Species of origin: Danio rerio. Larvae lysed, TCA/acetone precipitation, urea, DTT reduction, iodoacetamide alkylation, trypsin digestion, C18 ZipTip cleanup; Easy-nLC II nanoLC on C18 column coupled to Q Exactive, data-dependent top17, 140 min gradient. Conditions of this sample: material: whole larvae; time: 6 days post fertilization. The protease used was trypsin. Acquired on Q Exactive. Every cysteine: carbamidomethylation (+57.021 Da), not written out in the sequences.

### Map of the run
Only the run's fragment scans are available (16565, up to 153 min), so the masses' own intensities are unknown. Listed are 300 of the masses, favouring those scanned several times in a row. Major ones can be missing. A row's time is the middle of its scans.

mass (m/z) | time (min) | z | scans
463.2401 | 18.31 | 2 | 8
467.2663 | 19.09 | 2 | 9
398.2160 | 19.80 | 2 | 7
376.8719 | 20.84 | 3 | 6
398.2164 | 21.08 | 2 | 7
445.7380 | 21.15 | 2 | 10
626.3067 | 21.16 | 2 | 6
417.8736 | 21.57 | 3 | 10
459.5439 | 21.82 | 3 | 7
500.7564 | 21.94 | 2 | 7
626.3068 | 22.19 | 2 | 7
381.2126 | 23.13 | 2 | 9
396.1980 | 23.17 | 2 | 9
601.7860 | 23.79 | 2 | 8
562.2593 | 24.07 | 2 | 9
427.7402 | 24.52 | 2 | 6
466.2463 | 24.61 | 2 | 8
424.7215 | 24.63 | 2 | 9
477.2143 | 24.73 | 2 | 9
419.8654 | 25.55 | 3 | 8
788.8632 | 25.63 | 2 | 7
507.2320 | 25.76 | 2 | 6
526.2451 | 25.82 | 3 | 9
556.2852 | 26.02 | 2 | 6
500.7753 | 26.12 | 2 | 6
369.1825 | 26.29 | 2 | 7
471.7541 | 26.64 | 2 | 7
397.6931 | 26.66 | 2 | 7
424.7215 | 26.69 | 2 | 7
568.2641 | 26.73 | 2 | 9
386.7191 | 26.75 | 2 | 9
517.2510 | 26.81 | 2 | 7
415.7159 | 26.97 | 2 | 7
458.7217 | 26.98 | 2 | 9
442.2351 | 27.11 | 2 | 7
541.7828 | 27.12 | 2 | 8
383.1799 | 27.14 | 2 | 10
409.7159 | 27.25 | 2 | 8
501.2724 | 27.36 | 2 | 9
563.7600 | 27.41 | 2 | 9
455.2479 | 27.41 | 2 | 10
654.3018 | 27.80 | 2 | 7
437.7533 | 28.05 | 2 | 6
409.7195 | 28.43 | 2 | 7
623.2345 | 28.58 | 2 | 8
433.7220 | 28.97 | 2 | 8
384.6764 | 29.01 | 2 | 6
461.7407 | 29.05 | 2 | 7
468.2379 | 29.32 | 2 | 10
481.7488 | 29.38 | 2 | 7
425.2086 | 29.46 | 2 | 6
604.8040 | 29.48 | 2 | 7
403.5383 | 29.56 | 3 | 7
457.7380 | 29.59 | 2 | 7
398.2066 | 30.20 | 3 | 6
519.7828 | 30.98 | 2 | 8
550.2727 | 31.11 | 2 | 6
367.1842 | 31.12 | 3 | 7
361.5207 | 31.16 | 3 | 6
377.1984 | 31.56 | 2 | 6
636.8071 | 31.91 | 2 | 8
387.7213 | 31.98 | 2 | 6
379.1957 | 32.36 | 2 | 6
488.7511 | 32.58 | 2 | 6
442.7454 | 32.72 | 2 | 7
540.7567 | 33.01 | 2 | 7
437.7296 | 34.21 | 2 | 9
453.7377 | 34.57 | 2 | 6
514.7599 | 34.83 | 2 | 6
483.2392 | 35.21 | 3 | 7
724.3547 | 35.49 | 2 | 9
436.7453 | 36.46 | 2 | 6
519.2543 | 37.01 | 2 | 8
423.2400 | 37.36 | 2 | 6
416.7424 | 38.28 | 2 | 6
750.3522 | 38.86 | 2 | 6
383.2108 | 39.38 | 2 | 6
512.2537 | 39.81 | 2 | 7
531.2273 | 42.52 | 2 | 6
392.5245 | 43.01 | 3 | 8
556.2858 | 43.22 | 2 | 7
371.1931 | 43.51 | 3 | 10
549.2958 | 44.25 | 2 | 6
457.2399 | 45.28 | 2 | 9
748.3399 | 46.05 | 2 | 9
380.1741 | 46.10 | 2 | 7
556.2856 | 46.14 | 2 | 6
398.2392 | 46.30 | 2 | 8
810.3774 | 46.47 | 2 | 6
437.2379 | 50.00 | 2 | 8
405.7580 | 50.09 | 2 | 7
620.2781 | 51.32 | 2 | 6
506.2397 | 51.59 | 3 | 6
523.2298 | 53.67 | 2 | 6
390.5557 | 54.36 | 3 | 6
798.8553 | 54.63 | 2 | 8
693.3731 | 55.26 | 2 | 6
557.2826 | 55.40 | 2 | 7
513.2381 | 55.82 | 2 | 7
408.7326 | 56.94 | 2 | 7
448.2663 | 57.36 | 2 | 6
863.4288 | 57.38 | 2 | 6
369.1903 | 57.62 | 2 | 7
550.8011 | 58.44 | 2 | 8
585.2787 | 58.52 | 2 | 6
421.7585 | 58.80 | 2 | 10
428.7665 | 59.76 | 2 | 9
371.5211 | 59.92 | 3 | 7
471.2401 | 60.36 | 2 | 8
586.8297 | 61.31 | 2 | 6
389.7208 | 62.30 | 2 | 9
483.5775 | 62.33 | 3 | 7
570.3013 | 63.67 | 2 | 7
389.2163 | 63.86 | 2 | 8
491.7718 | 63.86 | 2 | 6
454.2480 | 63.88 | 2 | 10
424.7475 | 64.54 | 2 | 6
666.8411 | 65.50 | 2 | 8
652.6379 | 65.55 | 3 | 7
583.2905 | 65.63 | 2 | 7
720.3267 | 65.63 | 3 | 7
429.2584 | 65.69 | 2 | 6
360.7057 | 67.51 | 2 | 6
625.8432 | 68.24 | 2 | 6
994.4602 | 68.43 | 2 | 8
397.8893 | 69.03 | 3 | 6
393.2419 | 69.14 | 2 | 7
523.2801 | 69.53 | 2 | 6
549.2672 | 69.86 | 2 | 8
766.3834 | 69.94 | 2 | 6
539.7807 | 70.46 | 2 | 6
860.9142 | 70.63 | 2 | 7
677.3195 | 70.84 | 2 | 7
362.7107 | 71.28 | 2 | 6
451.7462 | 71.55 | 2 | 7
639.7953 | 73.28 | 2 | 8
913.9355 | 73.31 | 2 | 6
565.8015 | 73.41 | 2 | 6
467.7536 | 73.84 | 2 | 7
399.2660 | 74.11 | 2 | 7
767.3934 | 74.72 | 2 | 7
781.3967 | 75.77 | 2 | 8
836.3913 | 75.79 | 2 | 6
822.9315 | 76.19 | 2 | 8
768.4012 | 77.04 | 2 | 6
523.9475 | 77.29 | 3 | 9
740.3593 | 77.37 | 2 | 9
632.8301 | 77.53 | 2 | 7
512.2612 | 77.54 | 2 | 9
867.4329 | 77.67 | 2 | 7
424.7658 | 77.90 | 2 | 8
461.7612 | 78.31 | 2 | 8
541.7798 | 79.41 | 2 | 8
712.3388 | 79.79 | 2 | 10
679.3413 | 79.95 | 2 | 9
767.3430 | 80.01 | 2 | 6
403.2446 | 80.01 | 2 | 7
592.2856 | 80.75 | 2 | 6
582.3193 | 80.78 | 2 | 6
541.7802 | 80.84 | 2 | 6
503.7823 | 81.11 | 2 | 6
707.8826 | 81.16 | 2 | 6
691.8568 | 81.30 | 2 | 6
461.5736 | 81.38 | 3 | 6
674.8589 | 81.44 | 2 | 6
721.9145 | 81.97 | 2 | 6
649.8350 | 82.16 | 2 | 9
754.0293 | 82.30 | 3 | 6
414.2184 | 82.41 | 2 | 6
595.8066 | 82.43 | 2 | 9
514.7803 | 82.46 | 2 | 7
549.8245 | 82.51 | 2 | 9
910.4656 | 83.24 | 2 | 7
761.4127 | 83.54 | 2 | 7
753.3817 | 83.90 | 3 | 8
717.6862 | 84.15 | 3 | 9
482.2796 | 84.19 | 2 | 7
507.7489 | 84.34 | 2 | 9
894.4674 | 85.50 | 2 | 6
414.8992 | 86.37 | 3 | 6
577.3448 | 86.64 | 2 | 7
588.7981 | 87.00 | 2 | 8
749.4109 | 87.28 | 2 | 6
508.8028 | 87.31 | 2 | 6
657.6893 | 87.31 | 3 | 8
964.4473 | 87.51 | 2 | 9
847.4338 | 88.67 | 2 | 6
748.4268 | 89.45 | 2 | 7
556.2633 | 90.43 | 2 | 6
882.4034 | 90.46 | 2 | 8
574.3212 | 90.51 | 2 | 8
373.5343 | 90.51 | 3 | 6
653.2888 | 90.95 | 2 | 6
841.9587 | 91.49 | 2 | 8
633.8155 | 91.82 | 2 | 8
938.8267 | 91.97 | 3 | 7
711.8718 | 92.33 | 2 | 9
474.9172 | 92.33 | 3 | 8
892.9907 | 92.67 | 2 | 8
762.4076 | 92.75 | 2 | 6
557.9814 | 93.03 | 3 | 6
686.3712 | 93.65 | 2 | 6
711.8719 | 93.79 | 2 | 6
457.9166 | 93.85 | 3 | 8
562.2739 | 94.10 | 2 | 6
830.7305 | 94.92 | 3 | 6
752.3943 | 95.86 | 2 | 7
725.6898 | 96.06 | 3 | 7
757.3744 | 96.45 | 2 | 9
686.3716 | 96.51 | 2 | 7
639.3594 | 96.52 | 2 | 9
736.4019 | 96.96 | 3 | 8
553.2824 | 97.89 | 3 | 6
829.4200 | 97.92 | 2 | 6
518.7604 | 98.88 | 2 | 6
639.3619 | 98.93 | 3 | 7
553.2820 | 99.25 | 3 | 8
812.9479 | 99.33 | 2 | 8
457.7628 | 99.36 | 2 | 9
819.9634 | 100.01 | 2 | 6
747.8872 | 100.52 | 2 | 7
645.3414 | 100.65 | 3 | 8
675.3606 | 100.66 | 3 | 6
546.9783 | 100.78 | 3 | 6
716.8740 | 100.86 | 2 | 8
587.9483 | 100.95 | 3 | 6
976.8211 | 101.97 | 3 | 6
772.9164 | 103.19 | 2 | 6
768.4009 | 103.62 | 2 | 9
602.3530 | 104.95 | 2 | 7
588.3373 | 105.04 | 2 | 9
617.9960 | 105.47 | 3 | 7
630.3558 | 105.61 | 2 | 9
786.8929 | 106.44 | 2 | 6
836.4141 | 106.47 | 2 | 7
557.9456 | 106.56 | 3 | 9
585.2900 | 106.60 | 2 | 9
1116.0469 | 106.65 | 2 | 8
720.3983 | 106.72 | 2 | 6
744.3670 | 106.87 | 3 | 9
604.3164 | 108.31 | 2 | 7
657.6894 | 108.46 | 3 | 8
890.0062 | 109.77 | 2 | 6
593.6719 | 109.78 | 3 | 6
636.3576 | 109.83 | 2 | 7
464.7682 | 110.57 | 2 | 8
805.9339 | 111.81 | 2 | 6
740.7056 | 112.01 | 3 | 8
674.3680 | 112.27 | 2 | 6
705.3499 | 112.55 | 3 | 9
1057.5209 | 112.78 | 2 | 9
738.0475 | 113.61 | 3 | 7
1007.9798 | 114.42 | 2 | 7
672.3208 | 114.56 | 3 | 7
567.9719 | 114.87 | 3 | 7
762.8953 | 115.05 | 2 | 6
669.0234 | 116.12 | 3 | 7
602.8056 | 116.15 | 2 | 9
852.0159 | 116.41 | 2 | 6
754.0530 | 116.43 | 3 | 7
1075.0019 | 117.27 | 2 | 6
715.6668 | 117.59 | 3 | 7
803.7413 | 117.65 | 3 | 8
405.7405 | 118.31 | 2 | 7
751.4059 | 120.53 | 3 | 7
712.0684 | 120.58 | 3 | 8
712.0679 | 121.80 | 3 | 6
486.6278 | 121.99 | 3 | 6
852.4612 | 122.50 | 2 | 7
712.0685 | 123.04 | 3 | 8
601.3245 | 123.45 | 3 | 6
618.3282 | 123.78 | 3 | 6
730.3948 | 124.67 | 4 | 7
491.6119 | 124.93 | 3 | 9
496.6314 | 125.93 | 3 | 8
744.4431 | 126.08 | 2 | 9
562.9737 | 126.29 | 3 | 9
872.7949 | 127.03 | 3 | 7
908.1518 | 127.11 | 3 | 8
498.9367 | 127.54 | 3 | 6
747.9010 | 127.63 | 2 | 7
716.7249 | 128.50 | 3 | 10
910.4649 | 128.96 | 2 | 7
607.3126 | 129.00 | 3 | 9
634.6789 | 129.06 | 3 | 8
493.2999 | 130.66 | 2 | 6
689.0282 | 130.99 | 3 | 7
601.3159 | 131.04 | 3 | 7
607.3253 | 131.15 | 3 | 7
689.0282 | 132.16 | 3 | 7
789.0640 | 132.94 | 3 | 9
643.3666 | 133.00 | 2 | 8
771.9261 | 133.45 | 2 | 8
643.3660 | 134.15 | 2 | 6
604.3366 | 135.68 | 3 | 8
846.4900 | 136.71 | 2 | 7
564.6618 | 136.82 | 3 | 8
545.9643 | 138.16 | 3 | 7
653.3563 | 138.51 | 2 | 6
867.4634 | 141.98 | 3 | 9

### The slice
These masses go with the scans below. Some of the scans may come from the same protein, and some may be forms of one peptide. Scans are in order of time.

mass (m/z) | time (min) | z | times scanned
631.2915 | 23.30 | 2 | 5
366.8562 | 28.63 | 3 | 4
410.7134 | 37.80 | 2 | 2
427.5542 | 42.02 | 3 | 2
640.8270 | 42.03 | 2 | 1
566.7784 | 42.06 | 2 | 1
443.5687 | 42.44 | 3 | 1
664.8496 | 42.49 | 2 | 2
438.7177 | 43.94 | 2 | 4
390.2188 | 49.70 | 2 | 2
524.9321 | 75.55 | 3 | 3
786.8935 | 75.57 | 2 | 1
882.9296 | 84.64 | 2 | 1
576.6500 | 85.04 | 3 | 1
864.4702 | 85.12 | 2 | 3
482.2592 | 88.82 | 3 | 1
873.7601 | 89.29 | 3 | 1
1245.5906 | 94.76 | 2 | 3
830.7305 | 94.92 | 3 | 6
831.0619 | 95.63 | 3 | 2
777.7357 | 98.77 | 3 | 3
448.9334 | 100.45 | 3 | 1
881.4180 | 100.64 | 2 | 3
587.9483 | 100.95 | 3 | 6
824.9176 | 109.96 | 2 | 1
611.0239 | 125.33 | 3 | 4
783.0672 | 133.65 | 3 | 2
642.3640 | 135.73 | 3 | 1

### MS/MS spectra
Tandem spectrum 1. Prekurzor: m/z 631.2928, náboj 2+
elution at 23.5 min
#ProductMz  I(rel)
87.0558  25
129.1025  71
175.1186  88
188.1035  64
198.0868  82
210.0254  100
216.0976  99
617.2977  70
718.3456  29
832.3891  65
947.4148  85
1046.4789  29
Labelled peaks: y1 +R = 175.1186 | y6 = 617.2977 | y7 +T = 718.3456 | y8 +N = 832.3891 | y9 +D = 947.4148 | y10 +V = 1046.4789 | b2 +NT = 216.0976 | b2-H2O = 198.0868 | a1 = 87.0558 | a2 = 188.1035
Top hit: NTVDNTGAQADR
Match confidence: 99%

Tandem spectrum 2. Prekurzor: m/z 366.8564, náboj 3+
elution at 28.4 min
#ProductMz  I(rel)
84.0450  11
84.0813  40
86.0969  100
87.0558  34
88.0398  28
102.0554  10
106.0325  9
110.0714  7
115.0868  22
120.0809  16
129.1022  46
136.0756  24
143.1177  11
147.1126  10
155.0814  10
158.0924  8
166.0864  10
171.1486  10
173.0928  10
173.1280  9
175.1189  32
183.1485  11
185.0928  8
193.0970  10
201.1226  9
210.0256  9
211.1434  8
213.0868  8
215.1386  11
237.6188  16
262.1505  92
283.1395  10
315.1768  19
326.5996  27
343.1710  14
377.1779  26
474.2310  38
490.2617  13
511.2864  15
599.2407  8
Labelled peaks: y1 +R = 175.1189 | y2 +S = 262.1505 | y3 +D = 377.1779 | y4 +P = 474.2310 | y4^2 = 237.6188 | b5 = 511.2864 | y1-NH3 = 158.0924 | b3-H2O = 283.1395 | a1 = 88.0398 | int(PL-CO) = 183.1485 | int(PD-CO) = 185.0928 | int(PL) = 211.1434 | int(PD) = 213.0868 | imm. K-NH3 = 84.0813 | imm. L/I = 86.0969 | imm. N = 87.0558
Top hit: DGKPLNPDSR
Match confidence: 99%

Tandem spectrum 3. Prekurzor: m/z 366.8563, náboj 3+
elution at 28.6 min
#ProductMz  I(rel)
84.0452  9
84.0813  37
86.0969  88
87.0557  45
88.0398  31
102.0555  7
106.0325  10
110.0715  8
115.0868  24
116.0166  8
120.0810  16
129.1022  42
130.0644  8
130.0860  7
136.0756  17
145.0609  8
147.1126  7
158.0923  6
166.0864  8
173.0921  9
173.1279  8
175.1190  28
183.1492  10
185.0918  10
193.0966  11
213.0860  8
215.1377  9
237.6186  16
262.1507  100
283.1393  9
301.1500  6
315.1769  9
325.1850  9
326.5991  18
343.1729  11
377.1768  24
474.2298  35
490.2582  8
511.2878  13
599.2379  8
Same precursor as scan 2 and at about the same time. Recurring here: scan 2's b5, y1, y2, y3, y4 and y4^2.
Labelled peaks: y1 +R = 175.1190 | y2 +S = 262.1507 | y3 +D = 377.1768 | y4 +P = 474.2298 | y4^2 = 237.6186 | b3 +DGK = 301.1500 | b5 +PL = 511.2878 | y1-NH3 = 158.0923 | b3-H2O = 283.1393 | a1 = 88.0398 | a2 = 145.0609 | int(PD-CO) = 185.0918 | int(PD) = 213.0860 | int(PLN) = 325.1850 | imm. K-NH3 = 84.0813 | imm. L/I = 86.0969 | imm. N = 87.0557
Top hit: DGKPLNPDSR
Match confidence: 99%

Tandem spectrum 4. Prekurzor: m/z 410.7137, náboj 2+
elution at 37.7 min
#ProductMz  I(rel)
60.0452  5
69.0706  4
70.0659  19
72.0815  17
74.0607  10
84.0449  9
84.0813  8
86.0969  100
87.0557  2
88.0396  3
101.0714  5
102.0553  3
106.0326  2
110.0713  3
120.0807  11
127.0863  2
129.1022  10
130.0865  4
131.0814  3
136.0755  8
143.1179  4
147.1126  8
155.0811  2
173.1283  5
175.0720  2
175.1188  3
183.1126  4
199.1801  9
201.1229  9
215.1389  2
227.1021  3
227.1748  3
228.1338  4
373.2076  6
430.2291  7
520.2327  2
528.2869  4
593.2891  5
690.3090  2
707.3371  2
Labelled peaks: y1 +K = 147.1126 | y3 +PE = 373.2076 | y4 +G = 430.2291 | y5 +Y = 593.2891 | y6 +N = 707.3371 | b2 +IN = 228.1338 | y1-H2O = 129.1022 | y1-NH3 = 130.0865 | y6-NH3 = 690.3090 | int(GP-CO) = 127.0863 | int(GP) = 155.0811 | int(PE) = 227.1021 | imm. P = 70.0659 | imm. E-H2O = 84.0449 | imm. K-NH3 = 84.0813 | imm. L/I = 86.0969 | imm. N = 87.0557 | imm. E = 102.0553 | imm. Y = 136.0755
Top hit: INYGPEK
Match confidence: 95%

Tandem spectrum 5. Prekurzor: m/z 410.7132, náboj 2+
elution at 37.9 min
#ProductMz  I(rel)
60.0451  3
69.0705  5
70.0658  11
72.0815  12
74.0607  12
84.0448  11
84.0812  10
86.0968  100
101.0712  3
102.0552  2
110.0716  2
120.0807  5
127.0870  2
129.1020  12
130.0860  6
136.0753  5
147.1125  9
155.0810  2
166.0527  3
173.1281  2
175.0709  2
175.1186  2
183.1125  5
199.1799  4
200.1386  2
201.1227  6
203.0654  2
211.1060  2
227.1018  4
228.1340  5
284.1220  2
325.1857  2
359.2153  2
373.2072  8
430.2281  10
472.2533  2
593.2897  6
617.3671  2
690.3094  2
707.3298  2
Same precursor as scan 4 and at about the same time. The peaks in common include scan 4's b2, y1, y3, y4, y5 and y6.
Labelled peaks: y1 +K = 147.1125 | y3 +PE = 373.2072 | y4 +G = 430.2281 | y5 +Y = 593.2897 | y6 +N = 707.3298 | b2 +IN = 228.1340 | y1-H2O = 129.1020 | y1-NH3 = 130.0860 | y6-NH3 = 690.3094 | b2-NH3 = 211.1060 | a2 = 200.1386 | int(GP-CO) = 127.0870 | int(GP) = 155.0810 | int(PE) = 227.1018 | int(GPE) = 284.1220 | imm. P = 70.0658 | imm. E-H2O = 84.0448 | imm. K-NH3 = 84.0812 | imm. L/I = 86.0968 | imm. E = 102.0552 | imm. Y = 136.0753
Top hit: INYGPEK
Match confidence: 99%

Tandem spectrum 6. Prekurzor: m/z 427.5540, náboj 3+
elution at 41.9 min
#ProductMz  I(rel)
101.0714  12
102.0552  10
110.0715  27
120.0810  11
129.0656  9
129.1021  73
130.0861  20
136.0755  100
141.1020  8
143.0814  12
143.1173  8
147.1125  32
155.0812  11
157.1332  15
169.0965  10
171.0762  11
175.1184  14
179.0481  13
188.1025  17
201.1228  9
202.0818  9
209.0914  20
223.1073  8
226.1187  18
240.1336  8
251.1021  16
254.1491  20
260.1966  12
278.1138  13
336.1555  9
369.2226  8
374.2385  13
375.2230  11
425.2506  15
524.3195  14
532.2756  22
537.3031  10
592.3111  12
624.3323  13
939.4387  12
Labelled peaks: y1 +K = 147.1125 | y2 +L = 260.1966 | y3 +N = 374.2385 | y4 +Y = 537.3031 | y5 +S = 624.3323 | y8 +DEA = 939.4387 | y1-H2O = 129.1021 | y1-NH3 = 130.0861 | imm. E = 102.0552 | imm. Y = 136.0755
Top hit: VNKDEASYNLK
Match confidence: 99%

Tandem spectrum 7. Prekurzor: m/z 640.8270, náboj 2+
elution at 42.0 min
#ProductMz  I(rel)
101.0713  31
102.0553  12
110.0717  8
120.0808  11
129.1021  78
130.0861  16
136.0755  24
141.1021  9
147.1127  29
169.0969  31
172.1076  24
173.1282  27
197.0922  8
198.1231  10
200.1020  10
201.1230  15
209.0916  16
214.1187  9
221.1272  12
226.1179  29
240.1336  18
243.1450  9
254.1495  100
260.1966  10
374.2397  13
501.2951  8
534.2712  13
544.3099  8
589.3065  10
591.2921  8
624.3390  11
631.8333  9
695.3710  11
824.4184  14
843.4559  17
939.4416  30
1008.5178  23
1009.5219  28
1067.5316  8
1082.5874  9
The same neutral mass as scan 6, in a different charge state and at about the same time. The peaks in common include that scan's y1, y2, y3, y5 and y8.
Labelled peaks: y1 +K = 147.1127 | y2 +L = 260.1966 | y3 +N = 374.2397 | y5 +SY = 624.3390 | y6 +A = 695.3710 | y7 +E = 824.4184 | y8 +D = 939.4416 | y9 +K = 1067.5316 | y9^2 = 534.2712 | y10^2 +N = 591.2921 | b2 +VN = 214.1187 | y1-H2O = 129.1021 | y1-NH3 = 130.0861 | b2-NH3 = 197.0922 | imm. E = 102.0553 | imm. Y = 136.0755
Top hit: VNKDEASYNLK
Match confidence: 99%

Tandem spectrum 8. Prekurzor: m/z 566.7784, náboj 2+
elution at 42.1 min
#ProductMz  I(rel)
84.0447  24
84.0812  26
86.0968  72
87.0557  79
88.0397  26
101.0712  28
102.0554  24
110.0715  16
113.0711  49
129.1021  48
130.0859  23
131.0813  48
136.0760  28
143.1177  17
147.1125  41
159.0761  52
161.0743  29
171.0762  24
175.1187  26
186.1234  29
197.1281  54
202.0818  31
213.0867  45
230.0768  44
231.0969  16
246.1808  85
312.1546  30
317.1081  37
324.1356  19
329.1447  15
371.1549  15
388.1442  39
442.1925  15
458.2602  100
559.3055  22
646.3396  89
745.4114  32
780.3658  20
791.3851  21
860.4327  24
Labelled peaks: y1 +K = 147.1125 | y2 +V = 246.1808 | y4 +PD = 458.2602 | y5 +T = 559.3055 | y6 +S = 646.3396 | y7 +V = 745.4114 | y8 +D = 860.4327 | b2 +AS = 159.0761 | b4 +ND = 388.1442 | y1-H2O = 129.1021 | y1-NH3 = 130.0859 | a2 = 131.0813 | int(PDV) = 312.1546 | int(SND) = 317.1081 | int(NDV) = 329.1447 | imm. K-NH3 = 84.0812 | imm. N = 87.0557 | imm. D = 88.0397
Top hit: ASNDVSTPDVK
Match confidence: 99%

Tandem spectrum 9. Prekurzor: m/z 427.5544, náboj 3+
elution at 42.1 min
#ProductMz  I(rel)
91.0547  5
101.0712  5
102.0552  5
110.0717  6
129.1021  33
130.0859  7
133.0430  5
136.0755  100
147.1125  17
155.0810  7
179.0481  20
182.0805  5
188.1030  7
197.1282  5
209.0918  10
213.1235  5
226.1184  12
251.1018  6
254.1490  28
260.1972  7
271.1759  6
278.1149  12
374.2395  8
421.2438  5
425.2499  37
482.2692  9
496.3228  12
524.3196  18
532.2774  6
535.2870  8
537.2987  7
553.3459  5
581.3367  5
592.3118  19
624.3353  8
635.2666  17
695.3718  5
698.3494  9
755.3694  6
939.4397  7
Same precursor as scan 6 and at about the same time. The peaks in common include scan 6's y1, y2, y3, y4, y5 and y8.
Labelled peaks: y1 +K = 147.1125 | y2 +L = 260.1972 | y3 +N = 374.2395 | y4 +Y = 537.2987 | y5 +S = 624.3353 | y6 +A = 695.3718 | y8 +DE = 939.4397 | y1-H2O = 129.1021 | y1-NH3 = 130.0859 | imm. E = 102.0552 | imm. Y = 136.0755
Top hit: VNKDEASYNLK
Match confidence: 99%

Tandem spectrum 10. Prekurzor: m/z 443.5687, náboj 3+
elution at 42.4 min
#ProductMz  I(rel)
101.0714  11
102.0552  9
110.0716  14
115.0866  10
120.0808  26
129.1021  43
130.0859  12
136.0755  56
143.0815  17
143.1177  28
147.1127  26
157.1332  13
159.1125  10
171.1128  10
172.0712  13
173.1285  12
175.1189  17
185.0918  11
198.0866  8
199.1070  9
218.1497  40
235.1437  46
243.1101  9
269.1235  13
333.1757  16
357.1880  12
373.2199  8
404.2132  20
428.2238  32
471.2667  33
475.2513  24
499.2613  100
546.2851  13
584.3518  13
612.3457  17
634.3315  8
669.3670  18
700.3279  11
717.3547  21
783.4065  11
Labelled peaks: y1 +K = 147.1127 | y2 +A = 218.1497 | y3 +D = 333.1757 | y4 +A = 404.2132 | y5 +A = 475.2513 | y6 +A = 546.2851 | y8 +GN = 717.3547 | b3 +RAE = 357.1880 | b4 +A = 428.2238 | b5 +A = 499.2613 | b6 +L = 612.3457 | b7 +G = 669.3670 | b8 +N = 783.4065 | y1-H2O = 129.1021 | y1-NH3 = 130.0859 | y8-NH3 = 700.3279 | a5 = 471.2667 | a6 = 584.3518 | int(AA-CO) = 115.0866 | int(AA) = 143.0815 | int(LG-CO) = 143.1177 | int(LG) = 171.1128 | int(GN) = 172.0712 | int(GNA) = 243.1101 | imm. E = 102.0552
Top hit: RAEAALGNAAADAK
Match confidence: 99%

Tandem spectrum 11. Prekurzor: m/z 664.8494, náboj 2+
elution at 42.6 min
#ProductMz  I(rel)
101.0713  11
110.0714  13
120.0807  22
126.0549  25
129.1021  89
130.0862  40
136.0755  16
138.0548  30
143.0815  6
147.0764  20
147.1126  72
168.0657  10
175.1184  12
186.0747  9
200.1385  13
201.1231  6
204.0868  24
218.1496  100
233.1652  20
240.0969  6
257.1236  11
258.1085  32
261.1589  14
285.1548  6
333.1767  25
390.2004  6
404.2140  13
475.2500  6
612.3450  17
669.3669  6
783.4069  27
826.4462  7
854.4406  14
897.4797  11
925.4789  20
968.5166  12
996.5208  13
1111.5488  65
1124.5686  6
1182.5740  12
The same neutral mass as scan 10, in a different charge state and at about the same time. The peaks in common include scan 10's b6, b7, b8, y1, y2, y3, y4 and y5.
Labelled peaks: y1 +K = 147.1126 | y2 +A = 218.1496 | y3 +D = 333.1767 | y4 +A = 404.2140 | y5 +A = 475.2500 | b6 = 612.3450 | b7 +G = 669.3669 | b8 +N = 783.4069 | b9 +A = 854.4406 | b10 +A = 925.4789 | b11 +A = 996.5208 | b12 +D = 1111.5488 | b13 +A = 1182.5740 | y1-H2O = 129.1021 | y1-NH3 = 130.0862 | y2-H2O = 200.1385 | y2-NH3 = 201.1231 | a9 = 826.4462 | int(AA) = 143.0815 | int(NAA) = 257.1236 | int(AAD) = 258.1085 | int(LGN) = 285.1548
Top hit: RAEAALGNAAADAK
Match confidence: 99%

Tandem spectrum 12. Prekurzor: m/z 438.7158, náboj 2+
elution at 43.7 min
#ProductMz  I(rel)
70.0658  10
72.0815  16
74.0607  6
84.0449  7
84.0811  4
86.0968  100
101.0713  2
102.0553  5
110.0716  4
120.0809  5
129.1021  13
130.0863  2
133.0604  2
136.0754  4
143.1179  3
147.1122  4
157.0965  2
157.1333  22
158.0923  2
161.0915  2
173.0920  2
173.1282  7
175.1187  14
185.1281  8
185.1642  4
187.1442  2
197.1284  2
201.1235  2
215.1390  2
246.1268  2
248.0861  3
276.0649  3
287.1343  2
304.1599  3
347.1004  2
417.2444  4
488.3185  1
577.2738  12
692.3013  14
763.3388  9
Labelled peaks: y1 +R = 175.1187 | y2 +E = 304.1599 | y3 +I = 417.2444 | y4 +C = 577.2738 | y5 +D = 692.3013 | y6 +A = 763.3388 | b2 +LA = 185.1281 | y1-NH3 = 158.0923 | y2-NH3 = 287.1343 | a2 = 157.1333 | int(DC) = 276.0649 | int(ADC) = 347.1004 | imm. E-H2O = 84.0449 | imm. L/I = 86.0968 | imm. E = 102.0553
Top hit: LADCIER
Match confidence: 99%

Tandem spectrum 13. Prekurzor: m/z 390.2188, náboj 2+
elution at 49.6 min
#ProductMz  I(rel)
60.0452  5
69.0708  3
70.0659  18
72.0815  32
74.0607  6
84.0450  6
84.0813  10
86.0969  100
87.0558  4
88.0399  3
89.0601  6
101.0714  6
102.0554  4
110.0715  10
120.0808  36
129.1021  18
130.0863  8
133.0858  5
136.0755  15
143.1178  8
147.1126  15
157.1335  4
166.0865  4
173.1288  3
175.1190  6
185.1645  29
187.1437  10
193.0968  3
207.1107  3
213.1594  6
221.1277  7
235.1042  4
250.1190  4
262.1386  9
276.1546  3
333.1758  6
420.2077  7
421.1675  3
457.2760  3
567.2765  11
Labelled peaks: y1 +K = 147.1126 | y2 +D = 262.1386 | y3 +A = 333.1758 | y4 +S = 420.2077 | y5 +F = 567.2765 | b2 +IV = 213.1594 | y1-H2O = 129.1021 | y1-NH3 = 130.0863 | a2 = 185.1645 | int(FSAD) = 421.1675 | imm. S = 60.0452 | imm. V = 72.0815 | imm. K-NH3 = 84.0813 | imm. L/I = 86.0969 | imm. D = 88.0399 | imm. F = 120.0808
Top hit: IVFSADK
Match confidence: 98%

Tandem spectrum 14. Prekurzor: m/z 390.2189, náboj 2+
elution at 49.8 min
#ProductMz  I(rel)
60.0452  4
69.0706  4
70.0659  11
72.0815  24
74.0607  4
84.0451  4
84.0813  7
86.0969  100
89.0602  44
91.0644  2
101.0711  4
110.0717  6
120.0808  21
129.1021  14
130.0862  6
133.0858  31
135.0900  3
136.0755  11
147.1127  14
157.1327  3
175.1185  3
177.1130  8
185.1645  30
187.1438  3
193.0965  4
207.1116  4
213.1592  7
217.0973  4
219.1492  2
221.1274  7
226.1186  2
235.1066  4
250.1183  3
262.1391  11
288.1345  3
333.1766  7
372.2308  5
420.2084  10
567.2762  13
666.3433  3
The same precursor as scan 13 and at about the same time. Shared peaks include scan 13's b2, y1, y2, y3, y4 and y5.
Labelled peaks: y1 +K = 147.1127 | y2 +D = 262.1391 | y3 +A = 333.1766 | y4 +S = 420.2084 | y5 +F = 567.2762 | y6 +V = 666.3433 | b2 +IV = 213.1592 | y1-H2O = 129.1021 | y1-NH3 = 130.0862 | a2 = 185.1645 | int(FS-CO) = 207.1116 | int(FS-H2O) = 217.0973 | int(FS) = 235.1066 | imm. S = 60.0452 | imm. V = 72.0815 | imm. K-NH3 = 84.0813 | imm. L/I = 86.0969 | imm. F = 120.0808
Top hit: IVFSADK
Match confidence: 99%

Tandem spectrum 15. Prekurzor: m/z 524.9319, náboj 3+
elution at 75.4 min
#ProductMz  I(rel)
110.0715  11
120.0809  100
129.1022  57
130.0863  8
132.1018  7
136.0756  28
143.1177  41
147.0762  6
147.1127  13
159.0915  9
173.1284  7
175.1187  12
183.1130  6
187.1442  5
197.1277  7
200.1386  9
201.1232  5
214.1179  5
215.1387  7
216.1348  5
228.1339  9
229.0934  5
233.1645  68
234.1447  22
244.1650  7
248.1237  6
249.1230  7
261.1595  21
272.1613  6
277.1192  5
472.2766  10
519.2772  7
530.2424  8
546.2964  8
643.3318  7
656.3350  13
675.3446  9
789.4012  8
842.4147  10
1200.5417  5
Labelled peaks: y1 +K = 147.1127 | y2 +S = 234.1447 | y5 +DAV = 519.2772 | y6 +H = 656.3350 | y7 +W = 842.4147 | b2 +IF = 261.1595 | y1-H2O = 129.1022 | y1-NH3 = 130.0863 | y2-H2O = 216.1348 | a2 = 233.1645 | int(IN-CO) = 200.1386 | int(IN) = 228.1339 | int(NN) = 229.0934 | imm. H = 110.0715 | imm. F = 120.0809 | imm. W = 159.0915
Top hit: IFINNEWHDAVSK
Match confidence: 99%

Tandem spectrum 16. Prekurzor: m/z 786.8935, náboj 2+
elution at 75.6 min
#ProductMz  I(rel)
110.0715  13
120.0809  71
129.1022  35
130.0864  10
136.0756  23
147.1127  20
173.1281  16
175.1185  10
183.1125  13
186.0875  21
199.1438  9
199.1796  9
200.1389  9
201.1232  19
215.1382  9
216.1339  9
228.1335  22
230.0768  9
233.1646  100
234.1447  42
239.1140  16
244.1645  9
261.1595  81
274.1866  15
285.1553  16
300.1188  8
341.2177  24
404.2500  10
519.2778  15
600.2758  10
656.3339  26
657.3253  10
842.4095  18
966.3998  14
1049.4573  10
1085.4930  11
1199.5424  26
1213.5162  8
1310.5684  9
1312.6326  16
Same neutral mass as scan 15, at another charge and at about the same time. Recurring here: scan 15's b2, y1, y2, y5, y6 and y7.
Labelled peaks: y1 +K = 147.1127 | y2 +S = 234.1447 | y4 +AV = 404.2500 | y5 +D = 519.2778 | y6 +H = 656.3339 | y7 +W = 842.4095 | y9 +NE = 1085.4930 | y10 +N = 1199.5424 | y10^2 = 600.2758 | y11 +I = 1312.6326 | b2 +IF = 261.1595 | y1-H2O = 129.1022 | y1-NH3 = 130.0864 | y2-H2O = 216.1339 | a2 = 233.1646 | int(IN-CO) = 200.1389 | int(IN) = 228.1335 | imm. H = 110.0715 | imm. F = 120.0809
Top hit: IFINNEWHDAVSK
Match confidence: 99%

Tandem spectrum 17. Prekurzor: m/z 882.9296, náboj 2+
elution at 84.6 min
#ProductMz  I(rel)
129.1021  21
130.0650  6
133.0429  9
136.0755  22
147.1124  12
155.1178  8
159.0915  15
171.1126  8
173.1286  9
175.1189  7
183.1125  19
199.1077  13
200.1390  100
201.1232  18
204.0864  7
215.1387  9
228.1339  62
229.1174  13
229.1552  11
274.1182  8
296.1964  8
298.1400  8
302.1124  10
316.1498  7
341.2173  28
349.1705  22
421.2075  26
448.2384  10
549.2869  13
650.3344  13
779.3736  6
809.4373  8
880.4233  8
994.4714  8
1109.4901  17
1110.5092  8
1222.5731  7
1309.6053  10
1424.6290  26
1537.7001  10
Labelled peaks: y1 +K = 147.1124 | y3 +SD = 349.1705 | y4 +V = 448.2384 | y5 +T = 549.2869 | y6 +T = 650.3344 | y7 +E = 779.3736 | y8 +T = 880.4233 | y9 +N = 994.4714 | y10 +D = 1109.4901 | y11 +L = 1222.5731 | y12 +S = 1309.6053 | y13 +D = 1424.6290 | y14 +I = 1537.7001 | b2 +NL = 228.1339 | b3 +I = 341.2173 | y1-H2O = 129.1021 | a2 = 200.1390 | int(SL-CO) = 173.1286 | int(SL-H2O) = 183.1125 | int(SL) = 201.1232 | int(ID) = 229.1174 | int(IDS-H2O) = 298.1400 | int(IDS) = 316.1498
Top hit: NLIDSLDNTETTVSDK
Match confidence: 99%

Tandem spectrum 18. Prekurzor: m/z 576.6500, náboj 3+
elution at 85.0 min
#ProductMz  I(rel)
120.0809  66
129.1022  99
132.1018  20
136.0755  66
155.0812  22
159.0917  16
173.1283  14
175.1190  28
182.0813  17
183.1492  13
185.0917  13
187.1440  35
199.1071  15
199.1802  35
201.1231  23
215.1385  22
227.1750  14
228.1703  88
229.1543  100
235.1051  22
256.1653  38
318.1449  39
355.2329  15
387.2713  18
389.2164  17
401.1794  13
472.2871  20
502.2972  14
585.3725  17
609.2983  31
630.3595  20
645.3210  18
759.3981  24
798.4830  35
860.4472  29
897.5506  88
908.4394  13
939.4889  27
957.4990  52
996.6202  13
Labelled peaks: y1 +R = 175.1190 | y3 +VL = 387.2713 | y4 +D = 502.2972 | y5 +Q = 630.3595 | y6 +E = 759.3981 | y7 +T = 860.4472 | y8 +P = 957.4990 | b2 +LI = 227.1750 | b3 +Q = 355.2329 | y8-H2O = 939.4889 | a2 = 199.1802 | int(PGY) = 318.1449 | imm. Y = 136.0755
Top hit: LIQPGYVPTEQDVLR
Match confidence: 99%

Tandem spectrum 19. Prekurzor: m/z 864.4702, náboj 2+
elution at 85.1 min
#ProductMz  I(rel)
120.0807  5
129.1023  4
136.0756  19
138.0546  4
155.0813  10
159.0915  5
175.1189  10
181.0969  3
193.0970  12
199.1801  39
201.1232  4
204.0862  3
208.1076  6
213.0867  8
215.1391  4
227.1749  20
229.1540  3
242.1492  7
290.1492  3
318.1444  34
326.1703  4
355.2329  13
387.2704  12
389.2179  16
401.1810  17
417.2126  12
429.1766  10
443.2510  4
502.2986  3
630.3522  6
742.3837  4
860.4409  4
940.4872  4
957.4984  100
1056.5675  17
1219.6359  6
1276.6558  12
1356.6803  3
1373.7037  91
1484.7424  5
Same neutral mass as scan 18, at another charge and at about the same time. Recurring here: that scan's b2, b3, y1, y3, y4, y5, y7 and y8.
Labelled peaks: y1 +R = 175.1189 | y3 +VL = 387.2704 | y4 +D = 502.2986 | y5 +Q = 630.3522 | y7 +TE = 860.4409 | y8 +P = 957.4984 | y9 +V = 1056.5675 | y10 +Y = 1219.6359 | y11 +G = 1276.6558 | y12 +P = 1373.7037 | b2 +LI = 227.1749 | b3 +Q = 355.2329 | y12-NH3 = 1356.6803 | y13-NH3 = 1484.7424 | a2 = 199.1801 | int(PG) = 155.0813 | int(IQ) = 242.1492 | int(PGY) = 318.1444 | int(PGYV) = 417.2126 | imm. Y = 136.0756
Top hit: LIQPGYVPTEQDVLR
Match confidence: 99%

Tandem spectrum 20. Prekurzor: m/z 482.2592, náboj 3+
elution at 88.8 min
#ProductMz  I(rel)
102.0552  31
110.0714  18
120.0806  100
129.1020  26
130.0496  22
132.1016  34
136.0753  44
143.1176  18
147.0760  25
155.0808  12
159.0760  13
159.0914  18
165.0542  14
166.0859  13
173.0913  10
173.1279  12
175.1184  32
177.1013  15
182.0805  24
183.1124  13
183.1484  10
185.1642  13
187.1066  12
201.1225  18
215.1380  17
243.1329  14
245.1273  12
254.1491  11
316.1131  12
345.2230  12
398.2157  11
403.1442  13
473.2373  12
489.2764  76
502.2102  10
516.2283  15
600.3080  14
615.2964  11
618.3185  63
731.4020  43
Labelled peaks: y1 +R = 175.1184 | y3 +GL = 345.2230 | y5 +GS = 489.2764 | y6 +E = 618.3185 | y7 +L = 731.4020 | b2 +LS = 201.1225 | b5 +AED = 516.2283 | b6 +V = 615.2964 | y6-H2O = 600.3080 | b2-H2O = 183.1124 | b3-H2O = 254.1491 | a2 = 173.1279 | int(AED) = 316.1131 | int(SAED) = 403.1442 | imm. E = 102.0552
Top hit: LSAEDVVLEGSGLR
Match confidence: 99%

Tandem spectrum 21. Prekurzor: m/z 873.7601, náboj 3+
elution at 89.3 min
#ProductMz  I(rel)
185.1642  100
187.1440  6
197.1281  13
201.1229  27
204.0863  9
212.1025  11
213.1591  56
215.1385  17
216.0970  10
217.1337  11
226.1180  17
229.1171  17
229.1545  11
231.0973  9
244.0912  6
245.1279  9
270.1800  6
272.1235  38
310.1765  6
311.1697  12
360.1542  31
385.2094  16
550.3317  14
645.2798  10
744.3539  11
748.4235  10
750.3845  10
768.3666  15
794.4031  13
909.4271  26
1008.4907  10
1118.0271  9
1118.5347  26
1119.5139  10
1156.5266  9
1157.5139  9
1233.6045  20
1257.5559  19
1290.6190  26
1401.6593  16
Labelled peaks: y4 = 550.3317 | y6 +ED = 794.4031 | y7 +D = 909.4271 | y8 +V = 1008.4907 | y10 +PQ = 1233.6045 | y11 +G = 1290.6190 | y19^2 = 1118.0271 | b2 +IV = 213.1591 | b3 +G = 270.1800 | b4 +D = 385.2094 | b7 +PFD = 744.3539 | y9-H2O = 1118.5347 | y12-NH3 = 1401.6593 | a2 = 185.1642 | int(DL-CO) = 201.1229 | int(NT) = 216.0970 | int(PF-CO) = 217.1337 | int(PQ) = 226.1180 | int(DL) = 229.1171 | int(TE) = 231.0973 | int(DQ) = 244.0912 | int(PF) = 245.1279 | int(VGD) = 272.1235 | int(DPF) = 360.1542
Top hit: IVGDPFDLNTEQGPQVDEDQFKK
Match confidence: 90%

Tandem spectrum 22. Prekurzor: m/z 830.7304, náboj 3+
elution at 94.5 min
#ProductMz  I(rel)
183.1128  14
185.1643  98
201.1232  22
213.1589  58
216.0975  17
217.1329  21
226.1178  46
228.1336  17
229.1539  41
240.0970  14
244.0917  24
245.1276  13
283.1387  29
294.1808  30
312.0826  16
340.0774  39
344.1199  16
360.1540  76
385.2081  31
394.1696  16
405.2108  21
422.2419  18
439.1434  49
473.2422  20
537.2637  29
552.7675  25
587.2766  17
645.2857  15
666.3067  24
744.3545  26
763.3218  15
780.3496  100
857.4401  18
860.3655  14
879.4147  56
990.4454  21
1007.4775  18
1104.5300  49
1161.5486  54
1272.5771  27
Labelled peaks: y2 +FK = 294.1808 | y3 +Q = 422.2419 | y4 +D = 537.2637 | y5 +E = 666.3067 | y6 +N = 780.3496 | y7 +V = 879.4147 | y8 +Q = 1007.4775 | y9 +P = 1104.5300 | y9^2 = 552.7675 | y10 +G = 1161.5486 | b2 +IV = 213.1589 | b4 +GD = 385.2081 | b7 +PFD = 744.3545 | b8 +L = 857.4401 | y3-NH3 = 405.2108 | y6-NH3 = 763.3218 | y8-NH3 = 990.4454 | y11-NH3 = 1272.5771 | a2 = 185.1643 | int(NT) = 216.0975 | int(PF-CO) = 217.1329 | int(PQ) = 226.1178 | int(LN) = 228.1336 | int(NE) = 244.0917 | int(PF) = 245.1276 | int(QGP) = 283.1387 | int(DPF) = 360.1540 | int(PFDLN) = 587.2766
Top hit: IVGDPFDLNTEQGPQVNEDQFK
Match confidence: 99%

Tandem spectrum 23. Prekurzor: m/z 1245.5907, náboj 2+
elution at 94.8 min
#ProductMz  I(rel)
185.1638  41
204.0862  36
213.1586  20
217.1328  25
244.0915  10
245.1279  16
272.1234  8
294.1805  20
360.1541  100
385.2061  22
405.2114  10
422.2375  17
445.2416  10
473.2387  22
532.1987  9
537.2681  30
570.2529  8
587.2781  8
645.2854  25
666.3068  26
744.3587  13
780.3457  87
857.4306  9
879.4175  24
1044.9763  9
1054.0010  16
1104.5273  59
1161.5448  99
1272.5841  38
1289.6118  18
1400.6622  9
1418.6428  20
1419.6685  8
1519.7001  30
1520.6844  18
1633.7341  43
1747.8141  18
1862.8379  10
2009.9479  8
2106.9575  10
Same neutral mass as scan 22, at another charge and at about the same time. Shared peaks include that scan's y2, y3, y4, y5, y6, y7, y9 and y10.
Labelled peaks: y2 +FK = 294.1805 | y3 +Q = 422.2375 | y4 +D = 537.2681 | y5 +E = 666.3068 | y6 +N = 780.3457 | y7 +V = 879.4175 | y9 +PQ = 1104.5273 | y10 +G = 1161.5448 | y11 +Q = 1289.6118 | y12 +E = 1418.6428 | y13 +T = 1519.7001 | y14 +N = 1633.7341 | b2 +IV = 213.1586 | b4 +GD = 385.2061 | b7 +PFD = 744.3587 | b8 +L = 857.4306 | y3-NH3 = 405.2114 | y11-NH3 = 1272.5841 | y18-NH3^2 = 1044.9763 | a2 = 185.1638 | int(PF-CO) = 217.1328 | int(NE) = 244.0915 | int(PF) = 245.1279 | int(VGD) = 272.1234 | int(DPF) = 360.1541 | int(PFDL) = 473.2387 | int(PFDLN) = 587.2781
Top hit: IVGDPFDLNTEQGPQVNEDQFK
Match confidence: 99%

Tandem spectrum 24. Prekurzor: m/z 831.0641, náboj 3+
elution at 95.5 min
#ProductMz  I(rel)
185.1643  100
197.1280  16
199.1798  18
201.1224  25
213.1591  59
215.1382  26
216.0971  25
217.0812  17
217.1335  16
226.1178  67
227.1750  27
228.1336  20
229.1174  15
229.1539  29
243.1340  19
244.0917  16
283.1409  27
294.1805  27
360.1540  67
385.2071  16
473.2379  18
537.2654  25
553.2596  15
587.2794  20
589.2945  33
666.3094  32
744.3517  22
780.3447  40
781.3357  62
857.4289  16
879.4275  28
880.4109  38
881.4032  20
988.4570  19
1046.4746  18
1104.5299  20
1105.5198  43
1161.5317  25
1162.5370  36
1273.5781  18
Against scan 21, this peptide measures about 128.09 Da lighter. Shared peaks include scan 21's b2, b4 and b7. Moved by the same mass: that scan's y6 to 666.3094 (y5 here), y7 to 781.3357 (y6 here), y8 to 880.4109 (y7 here), y10 to 1105.5198 (y9 here), y11 to 1162.5370 (y10 here).
Labelled peaks: y2 +FK = 294.1805 | y4 +DQ = 537.2654 | y5 +E = 666.3094 | y6 +D = 781.3357 | y7 +V = 880.4109 | y9 +PQ = 1105.5198 | y9^2 = 553.2596 | y10 +G = 1162.5370 | b2 +IV = 213.1591 | b4 +GD = 385.2071 | b7 +PFD = 744.3517 | b8 +L = 857.4289 | y11-NH3 = 1273.5781 | a2 = 185.1643 | int(DL-CO) = 201.1224 | int(NT) = 216.0971 | int(PQ) = 226.1178 | int(LN) = 228.1336 | int(DL) = 229.1174 | int(DQ) = 244.0917 | int(QGP) = 283.1409 | int(DPF) = 360.1540 | int(PFDL) = 473.2379 | int(PFDLN) = 587.2794
Top hit: IVGDPFDLNTEQGPQVDEDQFK
Match confidence: 90%

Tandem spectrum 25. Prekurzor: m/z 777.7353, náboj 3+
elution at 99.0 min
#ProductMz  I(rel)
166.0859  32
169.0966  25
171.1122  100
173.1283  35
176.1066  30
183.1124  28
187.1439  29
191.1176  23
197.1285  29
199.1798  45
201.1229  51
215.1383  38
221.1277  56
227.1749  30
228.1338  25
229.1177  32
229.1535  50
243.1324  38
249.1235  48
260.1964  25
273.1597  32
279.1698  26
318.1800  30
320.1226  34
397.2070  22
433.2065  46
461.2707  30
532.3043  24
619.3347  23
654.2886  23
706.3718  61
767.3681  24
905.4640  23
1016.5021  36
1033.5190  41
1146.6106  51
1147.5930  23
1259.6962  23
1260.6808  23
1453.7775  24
Labelled peaks: y2 +LK = 260.1964 | y4 +SN = 461.2707 | y5 +A = 532.3043 | y6 +S = 619.3347 | y7 +S = 706.3718 | y9 +QA = 905.4640 | y10 +Q = 1033.5190 | y11 +I = 1146.6106 | y12 +L = 1259.6962 | y14 +GH = 1453.7775 | b2 +VA = 171.1122 | b3 +F = 318.1800 | y10-NH3 = 1016.5021
Top hit: VAFTGSTDVGHLIQQASSASNLK
Match confidence: 99%

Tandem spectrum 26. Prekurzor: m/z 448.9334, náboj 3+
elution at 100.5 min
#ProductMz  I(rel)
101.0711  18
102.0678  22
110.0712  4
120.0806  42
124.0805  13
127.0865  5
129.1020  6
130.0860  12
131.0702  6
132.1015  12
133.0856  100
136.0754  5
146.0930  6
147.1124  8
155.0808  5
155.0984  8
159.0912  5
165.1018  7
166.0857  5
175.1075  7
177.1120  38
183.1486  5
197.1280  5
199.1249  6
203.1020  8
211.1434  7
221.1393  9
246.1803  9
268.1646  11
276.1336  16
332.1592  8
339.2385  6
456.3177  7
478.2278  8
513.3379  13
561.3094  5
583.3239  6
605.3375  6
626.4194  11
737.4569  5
Labelled peaks: y1 +K = 147.1124 | y2 +V = 246.1803 | y4 +PL = 456.3177 | y5 +G = 513.3379 | y6 +L = 626.4194 | b2 +TT = 203.1020 | b4 +FQ = 478.2278 | y1-H2O = 129.1020 | y1-NH3 = 130.0860 | y7-NH3 = 737.4569 | b3-H2O = 332.1592 | a2 = 175.1075 | int(LGP) = 268.1646 | imm. Q = 101.0711 | imm. F = 120.0806
Top hit: TTFQLQLGPLVK
Match confidence: 99%

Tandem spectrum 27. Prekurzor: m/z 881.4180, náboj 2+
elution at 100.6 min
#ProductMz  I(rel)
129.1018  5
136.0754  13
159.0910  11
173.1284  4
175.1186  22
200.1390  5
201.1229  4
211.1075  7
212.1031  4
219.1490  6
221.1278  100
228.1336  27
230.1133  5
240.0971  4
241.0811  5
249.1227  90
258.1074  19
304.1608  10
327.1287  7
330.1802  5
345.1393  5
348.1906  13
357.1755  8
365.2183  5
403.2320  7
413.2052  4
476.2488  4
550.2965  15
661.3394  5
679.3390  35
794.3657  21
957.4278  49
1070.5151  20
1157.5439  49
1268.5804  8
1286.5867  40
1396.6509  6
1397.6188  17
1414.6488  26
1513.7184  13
Labelled peaks: y1 +R = 175.1186 | y2 +E = 304.1608 | y3 +V = 403.2320 | y4 +F = 550.2965 | y5 +E = 679.3390 | y6 +D = 794.3657 | y7 +Y = 957.4278 | y8 +I = 1070.5151 | y9 +S = 1157.5439 | y10 +E = 1286.5867 | y11 +Q = 1414.6488 | y12 +V = 1513.7184 | b2 +TF = 249.1227 | b3 +V = 348.1906 | b4 +Q = 476.2488 | y10-H2O = 1268.5804 | y11-NH3 = 1397.6188 | b3-H2O = 330.1802 | a2 = 221.1278 | int(SI-CO) = 173.1284 | int(VQ-CO) = 200.1390 | int(SI) = 201.1229 | int(VQ) = 228.1336 | int(QE-CO) = 230.1133 | int(QE-H2O) = 240.0971 | int(QE) = 258.1074 | int(QES-H2O) = 327.1287 | int(QES) = 345.1393 | int(VQE) = 357.1755 | imm. Y = 136.0754
Top hit: TFVQESIYDEFVER
Match confidence: 99%

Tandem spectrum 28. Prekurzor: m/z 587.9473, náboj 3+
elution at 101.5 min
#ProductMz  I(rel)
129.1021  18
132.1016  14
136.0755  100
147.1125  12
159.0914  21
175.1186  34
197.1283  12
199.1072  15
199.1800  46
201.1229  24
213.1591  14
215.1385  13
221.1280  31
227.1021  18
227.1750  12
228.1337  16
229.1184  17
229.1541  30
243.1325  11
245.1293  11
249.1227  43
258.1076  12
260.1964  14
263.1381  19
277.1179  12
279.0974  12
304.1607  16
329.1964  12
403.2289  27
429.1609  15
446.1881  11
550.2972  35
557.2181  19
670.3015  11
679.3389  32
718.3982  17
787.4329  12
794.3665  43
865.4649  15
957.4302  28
The same neutral mass as scan 27, in a different charge state. The peaks in common include that scan's b2, y1, y2, y3, y4, y5, y6 and y7.
Labelled peaks: y1 +R = 175.1186 | y2 +E = 304.1607 | y3 +V = 403.2289 | y4 +F = 550.2972 | y5 +E = 679.3389 | y6 +D = 794.3665 | y7 +Y = 957.4302 | b2 +TF = 249.1227 | a2 = 221.1280 | int(SI) = 201.1229 | int(VQ) = 228.1337 | int(VE) = 229.1184 | int(QE) = 258.1076 | int(EF) = 277.1179 | int(YD) = 279.0974 | imm. Y = 136.0755
Top hit: TFVQESIYDEFVER
Match confidence: 99%

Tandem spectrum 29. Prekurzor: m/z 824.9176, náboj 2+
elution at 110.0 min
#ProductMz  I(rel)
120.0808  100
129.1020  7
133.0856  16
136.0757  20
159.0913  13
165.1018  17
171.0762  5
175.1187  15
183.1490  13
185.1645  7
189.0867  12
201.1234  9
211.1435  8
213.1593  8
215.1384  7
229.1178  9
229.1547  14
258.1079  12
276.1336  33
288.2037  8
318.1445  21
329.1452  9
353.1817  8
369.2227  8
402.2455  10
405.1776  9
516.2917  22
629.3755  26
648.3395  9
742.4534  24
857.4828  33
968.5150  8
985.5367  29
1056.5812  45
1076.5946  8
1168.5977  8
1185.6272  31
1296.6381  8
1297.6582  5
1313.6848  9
Labelled peaks: y1 +R = 175.1187 | y2 +L = 288.2037 | y3 +N = 402.2455 | y4 +N = 516.2917 | y5 +L = 629.3755 | y6 +I = 742.4534 | y7 +D = 857.4828 | y8 +Q = 985.5367 | y9 +A = 1056.5812 | y10 +E = 1185.6272 | y11 +Q = 1313.6848 | b2 +ST = 189.0867 | y8-NH3 = 968.5150 | y10-NH3 = 1168.5977 | y11-NH3 = 1296.6381 | y11-H2O^2 = 648.3395 | b2-H2O = 171.0762 | b3-H2O = 318.1445 | int(DI-CO) = 201.1234 | int(DI) = 229.1178 | int(QE) = 258.1079 | int(FQ) = 276.1336 | int(QEA) = 329.1452 | int(FQE) = 405.1776 | imm. F = 120.0808
Top hit: STFQEAQDILNNLR
Match confidence: 99%

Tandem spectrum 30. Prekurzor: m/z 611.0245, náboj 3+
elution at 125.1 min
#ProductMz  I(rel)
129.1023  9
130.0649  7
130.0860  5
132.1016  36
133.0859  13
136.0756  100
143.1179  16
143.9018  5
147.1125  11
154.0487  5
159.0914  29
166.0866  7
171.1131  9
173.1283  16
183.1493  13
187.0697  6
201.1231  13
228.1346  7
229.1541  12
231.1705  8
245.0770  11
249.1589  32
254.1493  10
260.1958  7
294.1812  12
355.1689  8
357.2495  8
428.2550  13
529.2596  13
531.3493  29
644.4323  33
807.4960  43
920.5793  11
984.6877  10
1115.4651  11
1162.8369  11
Labelled peaks: y1 +K = 147.1125 | y2 +I = 260.1958 | y5 +ASL = 531.3493 | y6 +I = 644.4323 | y7 +Y = 807.4960 | y8 +L = 920.5793 | b2 +VA = 171.1131 | b5 +EQT = 529.2596 | y1-H2O = 129.1023 | y1-NH3 = 130.0860 | a2 = 143.1179 | int(SL-CO) = 173.1283 | int(SL) = 201.1231 | imm. Y = 136.0756
Top hit: VAEQTPLTALYIASLIK
Match confidence: 99%

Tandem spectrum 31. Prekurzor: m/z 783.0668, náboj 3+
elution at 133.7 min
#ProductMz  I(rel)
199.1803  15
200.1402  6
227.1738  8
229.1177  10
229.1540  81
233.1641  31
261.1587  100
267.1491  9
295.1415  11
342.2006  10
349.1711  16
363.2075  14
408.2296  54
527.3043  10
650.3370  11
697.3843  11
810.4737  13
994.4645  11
Against scan 17, the neutral mass is about 582.33 Da heavier. Recurring here: scan 17's y3, y6 and y9. Moved by the same mass: scan 17's b2 to 810.4737 (b7 here).
Labelled peaks: y3 +SDK = 349.1711 | y6 +TTV = 650.3370 | y9 +NTE = 994.4645 | b2 +LL = 227.1738 | b3 +D = 342.2006 | b6 +LQN = 697.3843 | b7 +L = 810.4737 | a2 = 199.1803
Top hit: LLDLQNLIDSLDNTETTVSDK
Match confidence: 90%

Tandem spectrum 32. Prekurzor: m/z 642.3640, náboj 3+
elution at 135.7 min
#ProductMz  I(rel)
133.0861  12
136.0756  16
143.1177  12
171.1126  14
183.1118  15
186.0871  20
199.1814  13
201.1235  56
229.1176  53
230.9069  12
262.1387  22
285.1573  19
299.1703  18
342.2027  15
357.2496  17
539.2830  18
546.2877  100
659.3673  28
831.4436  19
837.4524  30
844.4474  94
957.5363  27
Labelled peaks: y2 +DK = 262.1387 | y5 +GNI = 546.2877 | y6 +L = 659.3673 | y8 +GQ = 844.4474 | y9 +L = 957.5363 | b2 +EV = 229.1176 | b3 +L = 342.2027 | b5-H2O = 539.2830 | b8-H2O = 837.4524 | a2 = 201.1235 | int(LG-CO) = 143.1177 | int(LG) = 171.1126 | int(NA) = 186.0871 | int(LGN) = 285.1573 | int(INA) = 299.1703
Top hit: EVLNTINALLGQLGNIDK
Match confidence: 90%

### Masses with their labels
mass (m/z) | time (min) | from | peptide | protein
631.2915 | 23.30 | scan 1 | NTVDNTGAQADR | lamc1
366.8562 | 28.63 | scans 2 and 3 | DGKPLNPDSR | si:ch211-264f5.6
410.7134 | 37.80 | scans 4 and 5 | INYGPEK | si:ch211-264f5.6
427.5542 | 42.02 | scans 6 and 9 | VNKDEASYNLK | si:ch211-264f5.6
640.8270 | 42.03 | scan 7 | VNKDEASYNLK | si:ch211-264f5.6
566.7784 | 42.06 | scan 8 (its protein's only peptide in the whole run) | ASNDVSTPDVK | lsamp (rests on one peptide)
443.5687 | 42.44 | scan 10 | RAEAALGNAAADAK | lamc1
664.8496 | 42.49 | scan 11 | RAEAALGNAAADAK | lamc1
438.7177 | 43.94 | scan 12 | LADCIER | aldh2.1
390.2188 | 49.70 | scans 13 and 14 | IVFSADK | si:ch211-264f5.6
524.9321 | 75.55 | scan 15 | IFINNEWHDAVSK | aldh2.1
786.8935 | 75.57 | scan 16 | IFINNEWHDAVSK | aldh2.1
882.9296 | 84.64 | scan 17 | NLIDSLDNTETTVSDK | lamc1
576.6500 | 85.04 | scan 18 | LIQPGYVPTEQDVLR | gnat1
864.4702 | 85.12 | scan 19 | LIQPGYVPTEQDVLR | gnat1
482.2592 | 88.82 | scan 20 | LSAEDVVLEGSGLR | lamc1
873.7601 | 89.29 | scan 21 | IVGDPFDLNTEQGPQVDEDQFKK | aldh2.1
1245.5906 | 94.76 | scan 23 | IVGDPFDLNTEQGPQVNEDQFK | a variant or close relative of aldh2.1
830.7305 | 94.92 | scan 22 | IVGDPFDLNTEQGPQVNEDQFK | a variant or close relative of aldh2.1
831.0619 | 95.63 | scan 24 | IVGDPFDLNTEQGPQVDEDQFK | aldh2.1
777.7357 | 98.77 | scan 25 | VAFTGSTDVGHLIQQASSASNLK | aldh2.1
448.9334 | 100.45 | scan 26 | TTFQLQLGPLVK | si:ch211-264f5.6
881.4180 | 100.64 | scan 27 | TFVQESIYDEFVER | aldh2.1
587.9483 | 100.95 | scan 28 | TFVQESIYDEFVER | aldh2.1
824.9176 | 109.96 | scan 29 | STFQEAQDILNNLR | lamc1
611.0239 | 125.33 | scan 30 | VAEQTPLTALYIASLIK | aldh2.1
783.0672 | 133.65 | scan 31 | LLDLQNLIDSLDNTETTVSDK | lamc1
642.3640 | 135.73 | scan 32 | EVLNTINALLGQLGNIDK | lamc1

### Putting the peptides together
- Scans 1, 10, 11, 17, 20, 29, 31 and 32: 7 peptides of Laminin subunit gamma-1 (lamc1, Q1LVF0). These scans cover residues 574-587, 1033-1053, 1106-1117, 1342-1355, 1391-1404 and 1496-1513 of its 1593 residues.
- Scans 2, 3, 4, 5, 6, 7, 9, 13, 14 and 26: 5 peptides of Carcinoembryonic antigen-related cell adhesion molecule 5 (si:ch211-264f5.6, E9QJI4). These scans cover residues 91-102, 357-373 and 397-414 of its 540 residues.
- Scans 12, 15, 16, 21, 22, 23, 24, 25, 27, 28 and 30: 8 peptides of aldehyde dehydrogenase (NAD(+)) (aldh2.1, Q7SXU3) or of its close relatives.